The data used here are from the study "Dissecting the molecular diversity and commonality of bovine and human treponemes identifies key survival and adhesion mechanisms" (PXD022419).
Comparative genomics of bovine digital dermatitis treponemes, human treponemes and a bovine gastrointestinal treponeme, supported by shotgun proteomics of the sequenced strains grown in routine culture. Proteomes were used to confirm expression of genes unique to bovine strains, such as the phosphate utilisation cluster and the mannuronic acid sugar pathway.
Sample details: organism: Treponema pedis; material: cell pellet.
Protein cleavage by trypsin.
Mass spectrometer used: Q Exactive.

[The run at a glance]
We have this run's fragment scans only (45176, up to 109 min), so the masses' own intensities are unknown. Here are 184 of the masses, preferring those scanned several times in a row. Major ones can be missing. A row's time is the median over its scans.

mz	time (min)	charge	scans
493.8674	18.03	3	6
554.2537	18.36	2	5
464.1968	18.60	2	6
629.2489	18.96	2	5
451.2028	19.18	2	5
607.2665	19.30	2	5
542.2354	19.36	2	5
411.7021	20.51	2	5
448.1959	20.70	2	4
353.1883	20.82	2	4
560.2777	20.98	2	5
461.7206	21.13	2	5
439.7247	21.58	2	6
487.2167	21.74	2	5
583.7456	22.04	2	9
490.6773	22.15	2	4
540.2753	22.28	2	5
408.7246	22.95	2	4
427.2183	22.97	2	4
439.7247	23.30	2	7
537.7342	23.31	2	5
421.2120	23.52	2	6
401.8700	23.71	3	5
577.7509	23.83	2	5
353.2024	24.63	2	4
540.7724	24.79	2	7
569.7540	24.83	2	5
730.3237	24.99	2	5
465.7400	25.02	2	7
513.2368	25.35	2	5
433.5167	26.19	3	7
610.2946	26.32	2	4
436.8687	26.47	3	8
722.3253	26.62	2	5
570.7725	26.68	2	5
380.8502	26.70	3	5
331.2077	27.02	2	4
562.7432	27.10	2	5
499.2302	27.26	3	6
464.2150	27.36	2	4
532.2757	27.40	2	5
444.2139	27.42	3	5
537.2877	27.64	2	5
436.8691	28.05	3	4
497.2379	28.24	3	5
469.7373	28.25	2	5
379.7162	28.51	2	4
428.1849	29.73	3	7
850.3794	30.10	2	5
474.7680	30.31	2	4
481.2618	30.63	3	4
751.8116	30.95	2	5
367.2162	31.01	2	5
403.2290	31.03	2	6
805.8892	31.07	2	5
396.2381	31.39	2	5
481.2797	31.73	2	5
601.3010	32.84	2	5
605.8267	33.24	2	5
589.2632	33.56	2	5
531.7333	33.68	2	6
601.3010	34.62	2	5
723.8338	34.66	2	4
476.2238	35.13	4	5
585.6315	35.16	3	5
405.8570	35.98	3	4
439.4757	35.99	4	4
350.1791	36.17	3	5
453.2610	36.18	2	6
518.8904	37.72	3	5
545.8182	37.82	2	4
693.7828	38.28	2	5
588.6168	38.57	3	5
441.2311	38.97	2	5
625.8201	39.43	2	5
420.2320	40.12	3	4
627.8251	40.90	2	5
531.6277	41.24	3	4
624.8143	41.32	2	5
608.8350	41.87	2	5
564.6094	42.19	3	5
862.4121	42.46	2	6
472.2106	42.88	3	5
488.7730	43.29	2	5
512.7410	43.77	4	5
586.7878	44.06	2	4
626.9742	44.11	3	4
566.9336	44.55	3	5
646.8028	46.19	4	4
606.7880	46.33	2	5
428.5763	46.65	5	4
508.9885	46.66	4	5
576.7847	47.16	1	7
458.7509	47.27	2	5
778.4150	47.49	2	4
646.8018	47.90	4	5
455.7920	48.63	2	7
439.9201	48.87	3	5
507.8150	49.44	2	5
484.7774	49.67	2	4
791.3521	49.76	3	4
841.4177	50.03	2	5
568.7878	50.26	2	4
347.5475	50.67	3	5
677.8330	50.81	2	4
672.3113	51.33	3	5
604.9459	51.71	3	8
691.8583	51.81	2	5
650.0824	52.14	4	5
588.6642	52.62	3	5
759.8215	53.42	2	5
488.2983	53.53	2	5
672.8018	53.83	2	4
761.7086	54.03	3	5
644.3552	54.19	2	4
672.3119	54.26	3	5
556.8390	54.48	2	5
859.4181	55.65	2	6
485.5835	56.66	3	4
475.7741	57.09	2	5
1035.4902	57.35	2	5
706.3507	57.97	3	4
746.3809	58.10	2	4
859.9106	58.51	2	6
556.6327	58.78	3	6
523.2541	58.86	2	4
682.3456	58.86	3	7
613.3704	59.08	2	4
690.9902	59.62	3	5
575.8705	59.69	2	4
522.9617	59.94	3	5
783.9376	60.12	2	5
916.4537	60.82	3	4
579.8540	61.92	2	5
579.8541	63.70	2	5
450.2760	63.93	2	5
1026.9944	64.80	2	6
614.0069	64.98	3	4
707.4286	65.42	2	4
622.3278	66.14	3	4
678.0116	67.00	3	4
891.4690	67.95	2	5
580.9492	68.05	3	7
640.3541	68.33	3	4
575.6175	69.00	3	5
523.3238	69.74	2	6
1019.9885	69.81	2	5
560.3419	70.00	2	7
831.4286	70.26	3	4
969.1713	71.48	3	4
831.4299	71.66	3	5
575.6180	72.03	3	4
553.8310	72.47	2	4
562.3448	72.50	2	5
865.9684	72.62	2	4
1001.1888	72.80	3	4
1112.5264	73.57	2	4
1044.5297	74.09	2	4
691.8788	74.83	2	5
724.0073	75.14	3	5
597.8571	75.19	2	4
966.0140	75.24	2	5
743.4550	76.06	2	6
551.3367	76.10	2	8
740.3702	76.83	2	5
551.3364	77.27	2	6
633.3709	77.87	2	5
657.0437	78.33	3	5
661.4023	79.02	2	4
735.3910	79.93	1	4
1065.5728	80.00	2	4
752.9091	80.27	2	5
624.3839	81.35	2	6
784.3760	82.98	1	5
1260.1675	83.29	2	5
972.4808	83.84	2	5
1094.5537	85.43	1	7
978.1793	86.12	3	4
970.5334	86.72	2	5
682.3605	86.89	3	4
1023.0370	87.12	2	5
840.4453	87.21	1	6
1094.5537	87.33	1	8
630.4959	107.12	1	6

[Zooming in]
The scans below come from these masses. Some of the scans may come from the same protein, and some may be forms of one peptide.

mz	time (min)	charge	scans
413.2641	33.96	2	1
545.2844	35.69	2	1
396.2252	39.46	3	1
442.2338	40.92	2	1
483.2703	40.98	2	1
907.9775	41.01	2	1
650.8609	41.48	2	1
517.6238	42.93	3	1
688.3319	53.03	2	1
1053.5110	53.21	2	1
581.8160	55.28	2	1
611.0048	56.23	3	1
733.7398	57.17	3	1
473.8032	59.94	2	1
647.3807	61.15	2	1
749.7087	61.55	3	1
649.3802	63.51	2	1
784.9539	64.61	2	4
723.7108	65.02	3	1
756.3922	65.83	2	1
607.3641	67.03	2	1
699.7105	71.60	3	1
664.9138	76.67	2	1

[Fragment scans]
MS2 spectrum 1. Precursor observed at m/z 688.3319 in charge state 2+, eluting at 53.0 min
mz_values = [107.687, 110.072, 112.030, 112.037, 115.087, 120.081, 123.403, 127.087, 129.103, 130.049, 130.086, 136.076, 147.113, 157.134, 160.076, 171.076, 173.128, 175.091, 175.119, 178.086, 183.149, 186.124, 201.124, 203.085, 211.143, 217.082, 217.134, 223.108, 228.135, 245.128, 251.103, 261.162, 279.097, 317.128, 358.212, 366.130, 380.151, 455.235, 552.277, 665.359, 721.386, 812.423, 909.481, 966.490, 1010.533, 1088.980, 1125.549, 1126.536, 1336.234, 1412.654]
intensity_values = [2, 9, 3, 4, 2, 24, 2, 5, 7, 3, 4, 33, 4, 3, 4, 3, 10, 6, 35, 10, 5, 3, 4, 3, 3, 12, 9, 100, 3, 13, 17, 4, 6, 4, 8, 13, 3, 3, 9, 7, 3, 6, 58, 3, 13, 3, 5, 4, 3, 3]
Labelled peaks: 175.119 -> y1 | 552.277 -> y4 | 665.359 -> y5 | 812.423 -> y6 | 909.481 -> y7 | 1010.533 -> y8 | 1125.549 -> y9 | 251.103 -> b2 | 366.130 -> b3 | 223.108 -> a2 | 217.082 -> internal DT | 217.134 -> internal PF-CO | 245.128 -> internal PF | 279.097 -> internal YD | 358.212 -> internal PFL | 120.081 -> immonium F | 136.076 -> immonium Y
Putative peptide: SYDTPFLYVDR
Confidence in the match: confident, 99%
Source protein: Selenocysteine-specific translation elongation factor (selB, S6A4Q6, Treponema pedis)

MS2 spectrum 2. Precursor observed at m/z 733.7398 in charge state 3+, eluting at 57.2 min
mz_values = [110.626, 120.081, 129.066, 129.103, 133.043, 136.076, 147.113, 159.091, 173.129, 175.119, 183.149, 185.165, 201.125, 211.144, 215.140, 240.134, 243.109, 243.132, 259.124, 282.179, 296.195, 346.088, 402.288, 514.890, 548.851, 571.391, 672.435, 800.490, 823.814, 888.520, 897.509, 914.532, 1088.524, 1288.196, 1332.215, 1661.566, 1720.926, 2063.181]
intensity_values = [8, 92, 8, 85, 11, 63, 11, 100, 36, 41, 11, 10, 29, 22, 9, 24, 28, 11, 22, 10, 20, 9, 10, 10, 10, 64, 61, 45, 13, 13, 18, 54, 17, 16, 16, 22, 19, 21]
Labelled peaks: 175.119 -> y1 | 571.391 -> y5 | 672.435 -> y6 | 800.490 -> y7 | 914.532 -> y8 | 201.125 -> b2 | 897.509 -> y8-NH3 | 296.195 -> b3-H2O | 173.129 -> a2 | 183.149 -> internal PL-CO | 211.144 -> internal PL | 215.140 -> internal LE-CO | 243.109 -> internal NQ | 243.132 -> internal LE | 282.179 -> internal PLA | 133.043 -> immonium C(cam) | 159.091 -> immonium W
Putative peptide: LSLEKPLAC[+57.0215]SWNQTAVLIR
Confidence in the match: probable, 90%
Source protein: Selenocysteine-specific translation elongation factor (selB, S6A4Q6, Treponema pedis)

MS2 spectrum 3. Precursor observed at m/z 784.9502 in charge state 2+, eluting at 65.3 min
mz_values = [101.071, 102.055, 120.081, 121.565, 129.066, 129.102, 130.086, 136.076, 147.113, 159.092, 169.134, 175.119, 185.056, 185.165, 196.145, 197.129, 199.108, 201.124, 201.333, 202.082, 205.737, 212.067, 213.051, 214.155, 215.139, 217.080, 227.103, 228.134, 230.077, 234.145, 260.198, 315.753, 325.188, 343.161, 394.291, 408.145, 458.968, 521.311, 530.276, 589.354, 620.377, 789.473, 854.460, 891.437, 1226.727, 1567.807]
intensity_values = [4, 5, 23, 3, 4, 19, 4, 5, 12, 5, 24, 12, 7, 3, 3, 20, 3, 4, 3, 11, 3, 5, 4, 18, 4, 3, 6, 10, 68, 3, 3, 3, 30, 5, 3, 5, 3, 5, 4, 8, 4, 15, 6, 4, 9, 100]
Labelled peaks: 147.113 -> y1 | 260.198 -> y2 | 589.354 -> y5 | 789.473 -> y7 | 1226.727 -> y11 | 230.077 -> b2 | 343.161 -> b3 | 129.102 -> y1-H2O | 130.086 -> y1-NH3 | 212.067 -> b2-H2O | 213.051 -> b2-NH3 | 202.082 -> a2 | 325.188 -> internal NLP | 101.071 -> immonium Q
Putative peptide: DNLPVQITVTDIIK
Confidence in the match: probable, 90%
Source protein: DNA topoisomerase IV subunit A (TPE_1144, S6A8D5, Treponema pedis)

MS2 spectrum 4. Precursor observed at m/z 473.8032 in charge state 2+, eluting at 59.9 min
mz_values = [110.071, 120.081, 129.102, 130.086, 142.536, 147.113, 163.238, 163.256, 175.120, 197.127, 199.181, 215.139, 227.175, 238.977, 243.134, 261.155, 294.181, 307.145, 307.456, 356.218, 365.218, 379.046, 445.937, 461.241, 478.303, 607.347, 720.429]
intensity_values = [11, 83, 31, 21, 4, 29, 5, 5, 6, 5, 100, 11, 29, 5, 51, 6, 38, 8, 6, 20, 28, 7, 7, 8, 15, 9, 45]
Labelled peaks: 147.113 -> y1 | 294.181 -> y2 | 365.218 -> y3 | 478.303 -> y4 | 607.347 -> y5 | 720.429 -> y6 | 227.175 -> b2 | 129.102 -> y1-H2O | 130.086 -> y1-NH3 | 199.181 -> a2 | 215.139 -> internal LE-CO | 243.134 -> internal LE | 356.218 -> internal LLE | 461.241 -> internal ELAF | 120.081 -> immonium F
Putative peptide: LLLELAFK
Confidence in the match: confident, 99%
Source protein: Selenocysteine-specific translation elongation factor (selB, S6A4Q6, Treponema pedis)

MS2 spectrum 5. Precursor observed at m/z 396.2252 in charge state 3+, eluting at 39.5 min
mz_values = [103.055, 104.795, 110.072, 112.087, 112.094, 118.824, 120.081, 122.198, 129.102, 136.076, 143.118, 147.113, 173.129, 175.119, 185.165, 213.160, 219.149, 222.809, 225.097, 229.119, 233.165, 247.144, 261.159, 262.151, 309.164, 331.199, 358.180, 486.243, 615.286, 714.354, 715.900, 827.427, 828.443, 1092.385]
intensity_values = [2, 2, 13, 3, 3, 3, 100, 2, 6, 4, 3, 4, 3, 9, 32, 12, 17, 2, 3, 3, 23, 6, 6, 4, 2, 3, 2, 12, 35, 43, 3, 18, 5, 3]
Labelled peaks: 175.119 -> y1 | 262.151 -> y2 | 486.243 -> y4 | 615.286 -> y5 | 714.354 -> y6 | 261.159 -> b2 | 233.165 -> a2 | 185.165 -> internal VL-CO | 213.160 -> internal VL | 219.149 -> internal FV-CO | 225.097 -> internal SH | 229.119 -> internal VE | 247.144 -> internal FV | 110.072 -> immonium H | 112.087 -> immonium R-NH3 | 120.081 -> immonium F
Putative peptide: LFVLVESHSR
Confidence in the match: confident, 99%
Source protein: tRNA-2-methylthio-N(6)-dimethylallyladenosine synthase (miaB, S6A914, Treponema pedis)

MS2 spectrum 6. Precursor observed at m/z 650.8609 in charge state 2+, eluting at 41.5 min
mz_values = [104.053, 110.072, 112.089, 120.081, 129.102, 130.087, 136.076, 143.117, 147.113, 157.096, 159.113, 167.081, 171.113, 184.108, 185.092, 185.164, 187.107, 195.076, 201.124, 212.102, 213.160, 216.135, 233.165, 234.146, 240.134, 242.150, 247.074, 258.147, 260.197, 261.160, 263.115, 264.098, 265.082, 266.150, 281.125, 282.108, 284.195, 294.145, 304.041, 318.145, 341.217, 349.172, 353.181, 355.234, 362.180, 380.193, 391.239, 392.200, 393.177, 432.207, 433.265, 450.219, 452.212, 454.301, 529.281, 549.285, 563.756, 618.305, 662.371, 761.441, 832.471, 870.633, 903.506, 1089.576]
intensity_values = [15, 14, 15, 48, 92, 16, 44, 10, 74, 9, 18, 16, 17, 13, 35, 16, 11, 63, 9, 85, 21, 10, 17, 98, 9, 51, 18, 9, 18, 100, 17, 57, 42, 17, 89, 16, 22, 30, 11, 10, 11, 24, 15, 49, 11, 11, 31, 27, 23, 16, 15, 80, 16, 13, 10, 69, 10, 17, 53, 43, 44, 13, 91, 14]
Labelled peaks: 147.113 -> y1 | 234.146 -> y2 | 349.172 -> y3 | 450.219 -> y4 | 549.285 -> y5 | 662.371 -> y6 | 761.441 -> y7 | 832.471 -> y8 | 903.506 -> y9 | 212.102 -> b2 | 129.102 -> y1-H2O | 130.087 -> y1-NH3 | 216.135 -> y2-H2O | 432.207 -> y4-H2O | 195.076 -> b2-NH3 | 281.125 -> b3-H2O | 282.108 -> b3-NH3 | 380.193 -> b4-H2O | 452.212 -> b5-NH3 | 184.108 -> a2 | 143.117 -> internal VA-CO | 157.096 -> internal PS-CO | 159.113 -> internal SV-CO | 167.081 -> internal PS-H2O | 171.113 -> internal VA | 185.092 -> internal PS | 185.164 -> internal VL-CO | 187.107 -> internal SV | 201.124 -> internal VT | 213.160 -> internal VL | 240.134 -> internal SVA-H2O | 242.150 -> internal VAA | 258.147 -> internal SVA | 284.195 -> internal AVL | 341.217 -> internal VAAV | 355.234 -> internal AAVL
Putative peptide: NPSVAAVLVTDSK
Confidence in the match: confident, 99%
Source protein: a variant or close relative of HAMP domain-containing protein (HMPREF9195_01860, A0AA87TEF3, Treponema medium)

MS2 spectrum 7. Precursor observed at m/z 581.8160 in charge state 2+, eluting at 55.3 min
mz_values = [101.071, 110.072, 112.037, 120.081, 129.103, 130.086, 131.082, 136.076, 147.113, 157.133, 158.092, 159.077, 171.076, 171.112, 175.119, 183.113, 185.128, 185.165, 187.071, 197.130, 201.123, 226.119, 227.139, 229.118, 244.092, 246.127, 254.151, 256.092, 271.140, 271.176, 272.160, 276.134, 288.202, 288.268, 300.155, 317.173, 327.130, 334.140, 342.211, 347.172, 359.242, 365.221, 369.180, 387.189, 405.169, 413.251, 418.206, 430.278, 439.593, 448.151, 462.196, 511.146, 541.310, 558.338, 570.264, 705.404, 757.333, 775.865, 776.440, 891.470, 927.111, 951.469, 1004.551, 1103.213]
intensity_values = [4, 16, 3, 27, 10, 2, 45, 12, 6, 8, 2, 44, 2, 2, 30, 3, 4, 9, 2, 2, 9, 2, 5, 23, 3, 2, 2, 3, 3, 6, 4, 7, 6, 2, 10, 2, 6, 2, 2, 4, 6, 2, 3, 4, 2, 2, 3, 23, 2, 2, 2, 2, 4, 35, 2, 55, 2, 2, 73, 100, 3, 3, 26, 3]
Labelled peaks: 175.119 -> y1 | 288.202 -> y2 | 359.242 -> y3 | 430.278 -> y4 | 558.338 -> y5 | 705.404 -> y6 | 776.440 -> y7 | 891.470 -> y8 | 1004.551 -> y9 | 159.077 -> b2 | 272.160 -> b3 | 387.189 -> b4 | 158.092 -> y1-NH3 | 271.176 -> y2-NH3 | 342.211 -> y3-NH3 | 413.251 -> y4-NH3 | 541.310 -> y5-NH3 | 254.151 -> b3-H2O | 369.180 -> b4-H2O | 131.082 -> a2 | 157.133 -> internal AL-CO | 185.128 -> internal AL | 187.071 -> internal DA | 201.123 -> internal LD-CO | 229.118 -> internal LD | 271.140 -> internal QAA | 276.134 -> internal FQ | 300.155 -> internal ALD | 334.140 -> internal DAF | 347.172 -> internal AFQ | 418.206 -> internal AFQA | 462.196 -> internal DAFQ | 101.071 -> immonium Q | 120.081 -> immonium F
Putative peptide: SALDAFQAALR
Confidence in the match: confident, 99%
Source protein: TPR protein (TPE_2373, S5ZQB9, Treponema pedis)

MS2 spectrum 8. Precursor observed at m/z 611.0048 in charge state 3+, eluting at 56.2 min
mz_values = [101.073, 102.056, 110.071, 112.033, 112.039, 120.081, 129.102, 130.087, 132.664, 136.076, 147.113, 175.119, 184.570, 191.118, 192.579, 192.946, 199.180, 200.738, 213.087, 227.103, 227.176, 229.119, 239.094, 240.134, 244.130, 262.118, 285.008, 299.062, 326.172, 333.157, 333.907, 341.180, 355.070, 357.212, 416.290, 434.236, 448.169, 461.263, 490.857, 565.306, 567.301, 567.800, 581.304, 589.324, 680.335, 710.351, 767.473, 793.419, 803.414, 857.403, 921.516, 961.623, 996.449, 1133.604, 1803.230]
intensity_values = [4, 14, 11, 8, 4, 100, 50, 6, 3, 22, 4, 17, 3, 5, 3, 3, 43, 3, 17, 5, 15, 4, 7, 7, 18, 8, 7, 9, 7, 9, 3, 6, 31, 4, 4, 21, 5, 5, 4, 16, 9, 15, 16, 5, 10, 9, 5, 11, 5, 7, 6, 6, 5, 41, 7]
Labelled peaks: 175.119 -> y1 | 565.306 -> y4 | 680.335 -> y5 | 793.419 -> y6 | 921.516 -> y7 | 461.263 -> y7^2+ | 1133.604 -> y9 | 567.301 -> y9^2+ | 227.176 -> b2 | 199.180 -> a2 | 244.130 -> internal SGV | 326.172 -> internal LDP | 341.180 -> internal PDK | 357.212 -> internal DKL | 136.076 -> immonium Y
Putative peptide: ILSGVLDPDKLDYLNR
Confidence in the match: possible, 45%
Other contenders: LLSGVLDPDKLDYLNR (possible, 45%)
Leucine and isoleucine cannot be told apart here.
Source protein: Metal dependent phosphohydrolase (TPE_2528, S5ZX20, Treponema pedis)

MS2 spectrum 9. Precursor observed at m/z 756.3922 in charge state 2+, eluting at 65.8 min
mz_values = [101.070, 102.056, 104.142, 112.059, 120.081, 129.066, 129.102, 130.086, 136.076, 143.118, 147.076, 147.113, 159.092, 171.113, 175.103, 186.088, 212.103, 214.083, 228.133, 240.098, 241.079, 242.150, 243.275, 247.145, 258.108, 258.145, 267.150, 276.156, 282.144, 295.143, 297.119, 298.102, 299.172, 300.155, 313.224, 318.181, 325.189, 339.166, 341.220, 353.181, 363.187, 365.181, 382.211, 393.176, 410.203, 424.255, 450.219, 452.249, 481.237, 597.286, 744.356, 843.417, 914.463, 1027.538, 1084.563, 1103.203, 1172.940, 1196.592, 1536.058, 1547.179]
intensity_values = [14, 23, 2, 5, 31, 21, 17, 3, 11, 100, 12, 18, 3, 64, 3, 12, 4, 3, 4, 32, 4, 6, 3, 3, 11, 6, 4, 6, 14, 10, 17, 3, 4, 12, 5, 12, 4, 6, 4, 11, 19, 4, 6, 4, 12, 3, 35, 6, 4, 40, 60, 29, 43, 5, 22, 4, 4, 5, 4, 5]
Labelled peaks: 147.113 -> y1 | 276.156 -> y2 | 363.187 -> y3 | 450.219 -> y4 | 597.286 -> y5 | 744.356 -> y6 | 843.417 -> y7 | 914.463 -> y8 | 1027.538 -> y9 | 1084.563 -> y10 | 171.113 -> b2 | 300.155 -> b3 | 129.102 -> y1-H2O | 130.086 -> y1-NH3 | 258.145 -> y2-H2O | 282.144 -> b3-H2O | 410.203 -> b4-H2O | 143.118 -> a2 | 186.088 -> internal QG | 240.098 -> internal EQ-H2O | 242.150 -> internal GLA | 247.145 -> internal VF | 258.108 -> internal EQ | 267.150 -> internal FF-CO | 295.143 -> internal FF | 299.172 -> internal QGL | 318.181 -> internal AVF | 341.220 -> internal GLAV | 101.070 -> immonium Q | 102.056 -> immonium E | 120.081 -> immonium F
Putative peptide: GLEQGLAVFFSSEK
Confidence in the match: confident, 99%
Source protein: a variant or close relative of HAMP domain-containing protein (HMPREF9195_01860, A0AA87TEF3, Treponema medium)

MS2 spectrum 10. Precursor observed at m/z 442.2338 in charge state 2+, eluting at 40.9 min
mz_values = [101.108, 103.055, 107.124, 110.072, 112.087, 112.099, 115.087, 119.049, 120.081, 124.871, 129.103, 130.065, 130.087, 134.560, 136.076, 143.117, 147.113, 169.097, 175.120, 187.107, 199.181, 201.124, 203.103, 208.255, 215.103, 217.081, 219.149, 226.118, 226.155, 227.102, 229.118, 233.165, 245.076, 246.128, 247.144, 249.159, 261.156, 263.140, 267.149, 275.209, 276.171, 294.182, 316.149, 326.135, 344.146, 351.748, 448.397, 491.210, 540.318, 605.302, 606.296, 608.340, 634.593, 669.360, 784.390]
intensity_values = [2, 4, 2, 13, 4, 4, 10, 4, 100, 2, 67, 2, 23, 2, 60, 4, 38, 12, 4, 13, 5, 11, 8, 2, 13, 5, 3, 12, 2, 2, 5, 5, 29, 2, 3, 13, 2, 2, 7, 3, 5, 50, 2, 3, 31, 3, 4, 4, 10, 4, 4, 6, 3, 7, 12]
Labelled peaks: 147.113 -> y1 | 294.182 -> y2 | 540.318 -> y4 | 669.360 -> y5 | 784.390 -> y6 | 215.103 -> b2 | 344.146 -> b3 | 129.103 -> y1-H2O | 130.087 -> y1-NH3 | 276.171 -> y2-H2O | 326.135 -> b3-H2O | 187.107 -> a2 | 316.149 -> a3 | 201.124 -> internal EV-CO | 217.081 -> internal DE-CO | 219.149 -> internal VF-CO | 229.118 -> internal EV | 245.076 -> internal DE | 247.144 -> internal VF | 101.108 -> immonium K | 120.081 -> immonium F
Putative peptide: VDEVFFK
Confidence in the match: confident, 98%
Source protein: Selenocysteine-specific translation elongation factor (selB, S6A4Q6, Treponema pedis)

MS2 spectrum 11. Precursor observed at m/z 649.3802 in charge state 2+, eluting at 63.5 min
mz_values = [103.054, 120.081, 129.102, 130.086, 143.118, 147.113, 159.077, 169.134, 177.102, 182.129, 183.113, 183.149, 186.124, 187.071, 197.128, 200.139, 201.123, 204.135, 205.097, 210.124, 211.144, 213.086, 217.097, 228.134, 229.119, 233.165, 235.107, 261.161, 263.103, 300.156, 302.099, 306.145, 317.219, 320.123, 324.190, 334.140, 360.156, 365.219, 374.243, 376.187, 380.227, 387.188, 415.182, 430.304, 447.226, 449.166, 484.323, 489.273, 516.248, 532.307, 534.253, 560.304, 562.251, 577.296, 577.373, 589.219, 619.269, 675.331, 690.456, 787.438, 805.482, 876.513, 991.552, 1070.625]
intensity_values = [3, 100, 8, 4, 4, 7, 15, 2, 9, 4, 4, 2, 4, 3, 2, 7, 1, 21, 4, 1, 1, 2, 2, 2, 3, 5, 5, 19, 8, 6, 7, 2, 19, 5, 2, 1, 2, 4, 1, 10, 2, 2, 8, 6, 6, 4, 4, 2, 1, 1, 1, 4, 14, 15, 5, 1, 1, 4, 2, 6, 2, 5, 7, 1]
Labelled peaks: 147.113 -> y1 | 365.219 -> y3 | 577.296 -> y5 | 787.438 -> y7 | 1070.625 -> y10 | 228.134 -> b2 | 129.102 -> y1-H2O | 130.086 -> y1-NH3 | 201.123 -> y2-NH3 | 210.124 -> b2-H2O | 324.190 -> b3-NH3 | 380.227 -> b4-H2O | 200.139 -> a2 | 334.140 -> internal DFA | 360.156 -> internal PDF | 120.081 -> immonium F
Putative peptide: QVLGIPIPDFAK
Confidence in the match: probable, 90%
Source protein: a variant or close relative of HAMP domain-containing protein (HMPREF9195_01860, A0AA87TEF3, Treponema medium)
Looks chimeric with: TGFDADIFIIGK/2 at m/z 648.85, with 159.077 -> b2 | 204.135 -> y2 | 306.145 -> b3 | 317.219 -> y3 | 430.304 -> y4 | 577.373 -> y5 | 690.456 -> y6 | 805.482 -> y7 | 991.552 -> y9

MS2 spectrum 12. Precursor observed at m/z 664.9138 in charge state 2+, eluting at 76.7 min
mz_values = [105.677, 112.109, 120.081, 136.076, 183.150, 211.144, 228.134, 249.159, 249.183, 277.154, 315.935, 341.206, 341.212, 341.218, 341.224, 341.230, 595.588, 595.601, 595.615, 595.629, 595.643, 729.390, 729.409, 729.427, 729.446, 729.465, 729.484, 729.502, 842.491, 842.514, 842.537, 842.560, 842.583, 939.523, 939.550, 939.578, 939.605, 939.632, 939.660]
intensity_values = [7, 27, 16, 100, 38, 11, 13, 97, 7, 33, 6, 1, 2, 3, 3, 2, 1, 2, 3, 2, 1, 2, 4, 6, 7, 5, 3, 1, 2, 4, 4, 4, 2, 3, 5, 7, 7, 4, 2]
Labelled peaks: 729.446 -> y6 | 842.537 -> y7 | 939.578 -> y8 | 277.154 -> b2 | 249.159 -> a2 | 183.150 -> internal LP-CO | 211.144 -> internal LP | 228.134 -> internal LN | 341.218 -> internal ILN | 136.076 -> immonium Y
Putative peptide: YILPILNLLEK
Confidence in the match: probable, 90%
Source protein: Selenocysteine-specific translation elongation factor (selB, S6A4Q6, Treponema pedis)

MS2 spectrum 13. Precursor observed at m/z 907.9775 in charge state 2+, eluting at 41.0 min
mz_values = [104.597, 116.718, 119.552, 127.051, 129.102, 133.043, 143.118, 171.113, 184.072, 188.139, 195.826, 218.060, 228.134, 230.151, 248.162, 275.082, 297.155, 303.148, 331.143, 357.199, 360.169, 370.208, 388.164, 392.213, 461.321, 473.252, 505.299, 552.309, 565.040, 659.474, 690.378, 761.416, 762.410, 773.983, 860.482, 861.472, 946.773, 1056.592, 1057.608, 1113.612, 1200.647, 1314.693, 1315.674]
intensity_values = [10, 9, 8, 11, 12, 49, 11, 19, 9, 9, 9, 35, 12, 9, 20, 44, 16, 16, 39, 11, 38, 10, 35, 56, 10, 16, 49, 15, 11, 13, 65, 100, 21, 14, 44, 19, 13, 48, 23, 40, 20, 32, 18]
Labelled peaks: 248.162 -> y2 | 392.213 -> y4 | 505.299 -> y5 | 690.378 -> y7 | 761.416 -> y8 | 860.482 -> y9 | 1056.592 -> y11 | 1113.612 -> y12 | 1200.647 -> y13 | 1314.693 -> y14 | 171.113 -> b2 | 331.143 -> b3 | 388.164 -> b4 | 129.102 -> y1-H2O | 230.151 -> y2-H2O | 143.118 -> a2 | 303.148 -> a3 | 360.169 -> a4 | 218.060 -> internal GC[+57.0215] | 228.134 -> internal IN | 275.082 -> internal GC[+57.0215]G | 370.208 -> internal AGQI | 552.309 -> internal PVVAGQ | 133.043 -> immonium C(cam)
Putative peptide: IGC[+57.0215]GINSGPVVAGQIGSTK
Confidence in the match: confident, 99%
Source protein: a variant or close relative of HAMP domain-containing protein (HMPREF9195_01860, A0AA87TEF3, Treponema medium)

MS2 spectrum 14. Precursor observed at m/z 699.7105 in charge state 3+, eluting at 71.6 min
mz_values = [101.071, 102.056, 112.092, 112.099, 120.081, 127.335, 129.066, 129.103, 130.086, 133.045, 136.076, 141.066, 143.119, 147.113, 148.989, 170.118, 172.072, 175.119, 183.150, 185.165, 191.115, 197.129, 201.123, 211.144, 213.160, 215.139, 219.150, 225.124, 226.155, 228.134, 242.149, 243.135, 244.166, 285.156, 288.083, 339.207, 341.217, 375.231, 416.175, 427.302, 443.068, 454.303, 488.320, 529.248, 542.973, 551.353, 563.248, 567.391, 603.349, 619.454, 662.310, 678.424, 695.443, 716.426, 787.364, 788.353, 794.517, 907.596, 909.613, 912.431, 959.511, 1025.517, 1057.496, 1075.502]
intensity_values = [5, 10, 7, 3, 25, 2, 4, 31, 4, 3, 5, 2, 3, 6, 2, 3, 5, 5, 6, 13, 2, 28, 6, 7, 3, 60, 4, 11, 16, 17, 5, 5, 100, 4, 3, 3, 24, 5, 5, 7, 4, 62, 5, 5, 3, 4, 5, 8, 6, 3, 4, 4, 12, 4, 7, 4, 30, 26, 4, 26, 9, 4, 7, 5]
Labelled peaks: 175.119 -> y1 | 375.231 -> y3 | 488.320 -> y4 | 603.349 -> y5 | 716.426 -> y6 | 959.511 -> y8 | 285.156 -> b5^2+ | 912.431 -> b8 | 1025.517 -> b9 | 102.056 -> a1 | 201.123 -> a2
Putative peptide: EVSRPVDEILNEIDILSR
Confidence in the match: probable, 90%
Source protein: tRNA-2-methylthio-N(6)-dimethylallyladenosine synthase (miaB, S6A914, Treponema pedis)

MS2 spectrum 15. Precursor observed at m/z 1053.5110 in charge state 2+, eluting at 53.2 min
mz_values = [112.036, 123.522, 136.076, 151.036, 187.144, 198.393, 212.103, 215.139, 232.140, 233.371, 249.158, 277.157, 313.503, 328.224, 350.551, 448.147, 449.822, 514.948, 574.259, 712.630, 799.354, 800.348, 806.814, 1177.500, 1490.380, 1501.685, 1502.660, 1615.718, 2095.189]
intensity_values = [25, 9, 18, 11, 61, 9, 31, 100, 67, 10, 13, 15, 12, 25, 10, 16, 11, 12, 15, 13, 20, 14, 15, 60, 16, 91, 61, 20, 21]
Labelled peaks: 232.140 -> y2 | 799.354 -> y7 | 1177.500 -> y10 | 1501.685 -> y13 | 1615.718 -> y14 | 215.139 -> b2 | 328.224 -> b3 | 187.144 -> a2 | 212.103 -> internal NP | 136.076 -> immonium Y
Putative peptide: TLLYNPNITNYTTSYDGR
Confidence in the match: probable, 90%
Source protein: DNA topoisomerase IV subunit A (TPE_1144, S6A8D5, Treponema pedis)

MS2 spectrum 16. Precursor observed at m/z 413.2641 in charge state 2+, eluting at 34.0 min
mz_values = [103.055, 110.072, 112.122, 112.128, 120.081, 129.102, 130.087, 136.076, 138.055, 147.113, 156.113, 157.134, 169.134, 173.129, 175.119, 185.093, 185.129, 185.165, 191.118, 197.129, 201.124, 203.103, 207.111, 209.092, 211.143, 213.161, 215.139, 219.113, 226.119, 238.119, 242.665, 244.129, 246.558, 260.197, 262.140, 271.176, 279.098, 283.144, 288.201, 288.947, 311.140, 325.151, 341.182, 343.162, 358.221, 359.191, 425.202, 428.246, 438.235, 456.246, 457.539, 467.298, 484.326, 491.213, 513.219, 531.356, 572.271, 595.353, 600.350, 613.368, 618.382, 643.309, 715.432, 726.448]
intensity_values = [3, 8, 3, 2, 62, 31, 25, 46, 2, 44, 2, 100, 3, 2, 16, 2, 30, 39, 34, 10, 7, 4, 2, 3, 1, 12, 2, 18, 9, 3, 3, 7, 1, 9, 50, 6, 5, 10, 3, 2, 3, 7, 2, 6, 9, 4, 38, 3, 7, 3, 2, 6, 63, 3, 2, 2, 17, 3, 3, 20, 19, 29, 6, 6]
Labelled peaks: 175.119 -> y1 | 288.201 -> y2 | 484.326 -> y4 | 242.665 -> y4^2+ | 613.368 -> y5 | 726.448 -> y6 | 213.161 -> b2 | 271.176 -> y2-NH3 | 467.298 -> y4-NH3 | 595.353 -> y5-H2O | 185.165 -> a2
Putative peptide: VLEPVIR
Confidence in the match: confident, 98%
Source protein: a variant or close relative of HAMP domain-containing protein (HMPREF9195_01860, A0AA87TEF3, Treponema medium)

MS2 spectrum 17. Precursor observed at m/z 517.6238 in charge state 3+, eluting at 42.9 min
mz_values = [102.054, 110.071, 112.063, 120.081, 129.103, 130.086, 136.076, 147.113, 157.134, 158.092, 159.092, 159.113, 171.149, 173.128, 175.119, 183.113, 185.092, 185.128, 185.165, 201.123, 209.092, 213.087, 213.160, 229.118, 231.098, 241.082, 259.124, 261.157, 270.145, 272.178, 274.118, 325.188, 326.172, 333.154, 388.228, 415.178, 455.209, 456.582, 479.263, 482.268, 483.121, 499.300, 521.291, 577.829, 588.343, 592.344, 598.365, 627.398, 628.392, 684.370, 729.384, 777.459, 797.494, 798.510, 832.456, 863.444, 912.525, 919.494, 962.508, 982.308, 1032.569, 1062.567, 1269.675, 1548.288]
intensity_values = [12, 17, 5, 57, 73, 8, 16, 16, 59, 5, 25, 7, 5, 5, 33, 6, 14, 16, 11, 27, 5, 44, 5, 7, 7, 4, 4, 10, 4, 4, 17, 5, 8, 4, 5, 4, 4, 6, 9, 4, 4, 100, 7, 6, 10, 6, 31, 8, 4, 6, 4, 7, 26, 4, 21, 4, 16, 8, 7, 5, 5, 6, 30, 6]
Labelled peaks: 175.119 -> y1 | 499.300 -> y4 | 627.398 -> y5 | 797.494 -> y7 | 912.525 -> y8 | 521.291 -> y9^2+ | 577.829 -> y10^2+ | 1269.675 -> y11 | 185.128 -> b2 | 158.092 -> y1-NH3 | 482.268 -> y4-NH3 | 157.134 -> a2 | 325.188 -> internal PVQ | 326.172 -> internal IPD | 102.054 -> immonium E
Putative peptide: AIPDLEDGLKPVQR
Confidence in the match: confident, 99%
Source protein: DNA topoisomerase IV subunit A (TPE_1144, S6A8D5, Treponema pedis)

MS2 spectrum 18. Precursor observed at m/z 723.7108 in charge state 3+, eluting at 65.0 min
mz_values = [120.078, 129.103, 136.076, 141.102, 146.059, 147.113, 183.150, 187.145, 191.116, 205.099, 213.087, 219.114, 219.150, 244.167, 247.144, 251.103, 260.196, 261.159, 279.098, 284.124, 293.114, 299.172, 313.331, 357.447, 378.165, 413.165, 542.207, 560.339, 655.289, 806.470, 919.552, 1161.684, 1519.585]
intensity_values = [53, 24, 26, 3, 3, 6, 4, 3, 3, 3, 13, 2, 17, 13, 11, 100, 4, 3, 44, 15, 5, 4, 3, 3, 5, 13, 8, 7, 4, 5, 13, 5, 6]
Labelled peaks: 147.113 -> y1 | 244.167 -> y2 | 560.339 -> y5 | 806.470 -> y7 | 919.552 -> y8 | 1161.684 -> y10 | 279.098 -> b2 | 378.165 -> b3 | 129.103 -> y1-H2O | 251.103 -> a2 | 191.116 -> internal FA-CO | 213.087 -> internal PD | 219.114 -> internal FA | 219.150 -> internal VF-CO | 247.144 -> internal VF | 261.159 -> internal LF | 284.124 -> internal APD | 413.165 -> internal PDAE | 542.207 -> internal PDAEE | 655.289 -> internal PDAEEI | 120.078 -> immonium F | 136.076 -> immonium Y
Putative peptide: DYVFAPDAEEILFVSTKPK
Confidence in the match: probable, 90%
Source protein: DNA topoisomerase IV subunit A (TPE_1144, S6A8D5, Treponema pedis)

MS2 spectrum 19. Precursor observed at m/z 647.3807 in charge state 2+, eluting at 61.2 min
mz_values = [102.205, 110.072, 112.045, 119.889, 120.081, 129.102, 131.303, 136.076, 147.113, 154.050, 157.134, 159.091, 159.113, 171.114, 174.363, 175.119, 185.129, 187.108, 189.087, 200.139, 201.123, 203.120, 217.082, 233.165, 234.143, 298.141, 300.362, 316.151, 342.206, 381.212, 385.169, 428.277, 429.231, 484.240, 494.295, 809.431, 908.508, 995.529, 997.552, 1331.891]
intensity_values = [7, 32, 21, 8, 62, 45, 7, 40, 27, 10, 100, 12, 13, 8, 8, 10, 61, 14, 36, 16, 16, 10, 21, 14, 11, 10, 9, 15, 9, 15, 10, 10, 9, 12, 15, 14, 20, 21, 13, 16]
Labelled peaks: 147.113 -> y1 | 234.143 -> y2 | 381.212 -> y3 | 494.295 -> y4 | 809.431 -> y7 | 908.508 -> y8 | 995.529 -> y9 | 185.129 -> b2 | 129.102 -> y1-H2O | 157.134 -> a2 | 159.113 -> internal SV-CO | 187.108 -> internal SV | 189.087 -> internal ES-CO | 201.123 -> internal IS | 217.082 -> internal ES | 298.141 -> internal SVE-H2O | 316.151 -> internal SVE | 429.231 -> internal ISVE | 120.081 -> immonium F
Putative peptide: AIISVESVLFSK isolated at M+1
Confidence in the match: confident, 99%
Source protein: Metal dependent phosphohydrolase (TPE_2528, S5ZX20, Treponema pedis)

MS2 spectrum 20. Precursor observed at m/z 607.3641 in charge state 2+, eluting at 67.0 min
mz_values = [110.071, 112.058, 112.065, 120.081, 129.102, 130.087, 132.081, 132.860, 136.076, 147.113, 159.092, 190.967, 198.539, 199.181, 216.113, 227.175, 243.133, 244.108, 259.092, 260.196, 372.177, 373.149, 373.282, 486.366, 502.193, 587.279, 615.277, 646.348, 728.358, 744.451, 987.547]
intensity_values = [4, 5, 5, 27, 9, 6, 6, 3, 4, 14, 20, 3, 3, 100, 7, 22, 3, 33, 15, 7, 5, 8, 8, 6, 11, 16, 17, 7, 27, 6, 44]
Labelled peaks: 147.113 -> y1 | 260.196 -> y2 | 373.282 -> y3 | 486.366 -> y4 | 744.451 -> y6 | 987.547 -> y8 | 227.175 -> b2 | 728.358 -> b6 | 129.102 -> y1-H2O | 130.087 -> y1-NH3 | 199.181 -> a2 | 216.113 -> internal GW-CO | 243.133 -> internal EL | 244.108 -> internal GW | 259.092 -> internal EE | 372.177 -> internal EEL | 373.149 -> internal GWE | 502.193 -> internal GWEE | 159.092 -> immonium W
Putative peptide: LIGWEELILK
Confidence in the match: confident, 99%
Source protein: Selenocysteine-specific translation elongation factor (selB, S6A4Q6, Treponema pedis)

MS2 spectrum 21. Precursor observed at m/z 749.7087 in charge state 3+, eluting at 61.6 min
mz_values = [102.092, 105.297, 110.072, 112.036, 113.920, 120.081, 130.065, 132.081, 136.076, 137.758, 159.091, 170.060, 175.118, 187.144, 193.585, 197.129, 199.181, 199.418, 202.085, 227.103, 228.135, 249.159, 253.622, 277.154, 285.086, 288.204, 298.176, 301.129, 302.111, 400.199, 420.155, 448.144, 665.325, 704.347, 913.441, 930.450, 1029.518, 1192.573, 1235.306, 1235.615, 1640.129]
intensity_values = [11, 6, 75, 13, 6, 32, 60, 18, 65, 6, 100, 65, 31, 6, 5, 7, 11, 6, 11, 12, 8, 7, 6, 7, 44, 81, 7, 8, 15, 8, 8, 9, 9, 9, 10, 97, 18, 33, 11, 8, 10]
Labelled peaks: 175.118 -> y1 | 288.204 -> y2 | 704.347 -> y6 | 930.450 -> y8 | 1029.518 -> y9 | 1192.573 -> y10 | 665.325 -> y11^2+ | 302.111 -> b2 | 913.441 -> y8-NH3 | 197.129 -> internal VP | 227.103 -> internal PE | 228.135 -> internal LN | 249.159 -> internal YI-CO | 277.154 -> internal YI | 301.129 -> internal HY | 400.199 -> internal HYV | 110.072 -> immonium H | 136.076 -> immonium Y | 159.091 -> immonium W
Putative peptide: WDYILNLHYVPETAEDLR
Confidence in the match: probable, 90%
Source protein: DUF3841 domain-containing protein (TPE_2509, S6A507, Treponema pedis)

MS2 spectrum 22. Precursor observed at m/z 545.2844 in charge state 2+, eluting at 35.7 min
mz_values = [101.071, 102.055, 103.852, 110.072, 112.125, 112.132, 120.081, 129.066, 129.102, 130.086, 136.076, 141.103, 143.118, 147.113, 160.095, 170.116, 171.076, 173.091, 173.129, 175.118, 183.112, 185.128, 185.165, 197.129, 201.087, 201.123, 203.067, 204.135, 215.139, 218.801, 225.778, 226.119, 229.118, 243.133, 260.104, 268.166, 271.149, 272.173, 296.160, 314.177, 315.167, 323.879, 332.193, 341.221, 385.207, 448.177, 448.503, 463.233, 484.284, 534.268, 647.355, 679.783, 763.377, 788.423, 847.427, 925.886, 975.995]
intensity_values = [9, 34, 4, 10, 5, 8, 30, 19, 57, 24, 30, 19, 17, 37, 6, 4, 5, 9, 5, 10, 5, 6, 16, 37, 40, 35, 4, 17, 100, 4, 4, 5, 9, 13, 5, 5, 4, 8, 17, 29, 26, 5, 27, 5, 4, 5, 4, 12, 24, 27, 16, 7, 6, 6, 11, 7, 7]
Labelled peaks: 147.113 -> y1 | 204.135 -> y2 | 332.193 -> y3 | 463.233 -> y4 | 534.268 -> y5 | 647.355 -> y6 | 847.427 -> y8 | 243.133 -> b2 | 129.102 -> y1-H2O | 130.086 -> y1-NH3 | 315.167 -> y3-NH3 | 296.160 -> b3-H2O | 102.055 -> a1 | 215.139 -> a2 | 173.091 -> internal AE-CO | 185.128 -> internal IA | 201.087 -> internal AE | 260.104 -> internal MQ | 385.207 -> internal AELA | 101.071 -> immonium Q
Putative peptide: EIAELAMQGK
Confidence in the match: confident, 99%
Source protein: a variant or close relative of HAMP domain-containing protein (HMPREF9195_01860, A0AA87TEF3, Treponema medium)

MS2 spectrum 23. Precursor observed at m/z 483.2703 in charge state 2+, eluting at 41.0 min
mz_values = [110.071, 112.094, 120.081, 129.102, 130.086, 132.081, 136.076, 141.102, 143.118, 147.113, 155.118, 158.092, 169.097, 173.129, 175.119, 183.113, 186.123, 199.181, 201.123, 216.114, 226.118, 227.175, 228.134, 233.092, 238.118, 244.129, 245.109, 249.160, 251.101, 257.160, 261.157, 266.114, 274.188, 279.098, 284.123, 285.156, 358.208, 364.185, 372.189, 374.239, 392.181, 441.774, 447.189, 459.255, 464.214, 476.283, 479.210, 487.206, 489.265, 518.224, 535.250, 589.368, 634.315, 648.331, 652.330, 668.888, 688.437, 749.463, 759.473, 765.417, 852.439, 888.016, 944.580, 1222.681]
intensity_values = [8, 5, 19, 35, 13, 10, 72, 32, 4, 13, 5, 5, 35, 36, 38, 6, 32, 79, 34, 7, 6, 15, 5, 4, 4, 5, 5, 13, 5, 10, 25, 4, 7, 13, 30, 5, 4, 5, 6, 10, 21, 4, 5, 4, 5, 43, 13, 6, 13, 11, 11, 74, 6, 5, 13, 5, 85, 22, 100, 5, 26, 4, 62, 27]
Labelled peaks: 147.113 -> y1 | 261.157 -> y2 | 374.239 -> y3 | 489.265 -> y4 | 652.330 -> y5 | 765.417 -> y6 | 852.439 -> y7 | 201.123 -> b2 | 129.102 -> y1-H2O | 130.086 -> y1-NH3 | 244.129 -> y2-NH3 | 634.315 -> y5-H2O | 183.113 -> b2-H2O | 459.255 -> b4-H2O | 173.129 -> a2 | 364.185 -> internal SLY | 392.181 -> internal LYD | 479.210 -> internal SLYD | 136.076 -> immonium Y
Putative peptide: ISLYDINK
Confidence in the match: confident, 99%
Source protein: DNA topoisomerase IV subunit A (TPE_1144, S6A8D5, Treponema pedis)

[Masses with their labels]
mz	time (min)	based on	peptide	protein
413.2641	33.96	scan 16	VLEPVIR	a variant or close relative of HAMP domain-containing protein (A0AA87TEF3)
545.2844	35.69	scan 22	EIAELAMQGK	a variant or close relative of HAMP domain-containing protein (A0AA87TEF3)
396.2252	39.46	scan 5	LFVLVESHSR	miaB
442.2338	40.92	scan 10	VDEVFFK	selB
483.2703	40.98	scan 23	ISLYDINK	DNA topoisomerase IV subunit A (S6A8D5)
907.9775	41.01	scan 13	IGC[+57.0215]GINSGPVVAGQIGSTK	a variant or close relative of HAMP domain-containing protein (A0AA87TEF3)
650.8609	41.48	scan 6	NPSVAAVLVTDSK	a variant or close relative of HAMP domain-containing protein (A0AA87TEF3)
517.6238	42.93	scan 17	AIPDLEDGLKPVQR	DNA topoisomerase IV subunit A (S6A8D5)
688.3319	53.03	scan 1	SYDTPFLYVDR	selB
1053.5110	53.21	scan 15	TLLYNPNITNYTTSYDGR	DNA topoisomerase IV subunit A (S6A8D5)
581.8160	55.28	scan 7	SALDAFQAALR	TPR protein (S5ZQB9)
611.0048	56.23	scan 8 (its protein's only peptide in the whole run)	ILSGVLDPDKLDYLNR (I or L uncertain)	Metal dependent phosphohydrolase (S5ZX20) (rests on one peptide)
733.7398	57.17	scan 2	LSLEKPLAC[+57.0215]SWNQTAVLIR	selB
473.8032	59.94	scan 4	LLLELAFK	selB
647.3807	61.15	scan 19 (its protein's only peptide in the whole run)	AIISVESVLFSK isolated at M+1	Metal dependent phosphohydrolase (S5ZX20) (rests on one peptide)
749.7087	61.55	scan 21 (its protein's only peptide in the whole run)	WDYILNLHYVPETAEDLR	DUF3841 domain-containing protein (S6A507) (rests on one peptide)
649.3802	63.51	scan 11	QVLGIPIPDFAK	a variant or close relative of HAMP domain-containing protein (A0AA87TEF3)
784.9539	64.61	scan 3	DNLPVQITVTDIIK	DNA topoisomerase IV subunit A (S6A8D5)
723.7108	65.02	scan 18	DYVFAPDAEEILFVSTKPK	DNA topoisomerase IV subunit A (S6A8D5)
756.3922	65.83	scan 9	GLEQGLAVFFSSEK	a variant or close relative of HAMP domain-containing protein (A0AA87TEF3)
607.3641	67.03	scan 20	LIGWEELILK	selB
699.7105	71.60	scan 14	EVSRPVDEILNEIDILSR	miaB
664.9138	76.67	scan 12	YILPILNLLEK	selB

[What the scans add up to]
- Scans 1, 2, 4, 10, 12 and 20: 6 peptides of Selenocysteine-specific translation elongation factor (selB, S6A4Q6, Treponema pedis). These scans cover residues 164-174, 266-272, 306-324, 404-413, 472-479 and 554-564 of its 578 residues.
- Scans 3, 15, 17, 18 and 23: 5 peptides of DNA topoisomerase IV subunit A (TPE_1144, S6A8D5, Treponema pedis). These scans cover residues 24-37, 117-134, 301-314, 401-408 and 569-587 of its 650 residues.
- Scans 5 and 14: 2 peptides of tRNA-2-methylthio-N(6)-dimethylallyladenosine synthase (miaB, S6A914, Treponema pedis). These scans cover residues 178-195 and 401-410 of its 465 residues.
- Scans 6, 9, 11, 13, 16 and 22: 6 peptides of HAMP domain-containing protein (HMPREF9195_01860, A0AA87TEF3, Treponema medium) or of its close relatives.
- Scans 8 and 19: 2 peptides of Metal dependent phosphohydrolase (TPE_2528, S5ZX20, Treponema pedis). These scans cover residues 165-180 and 215-226 of its 416 residues.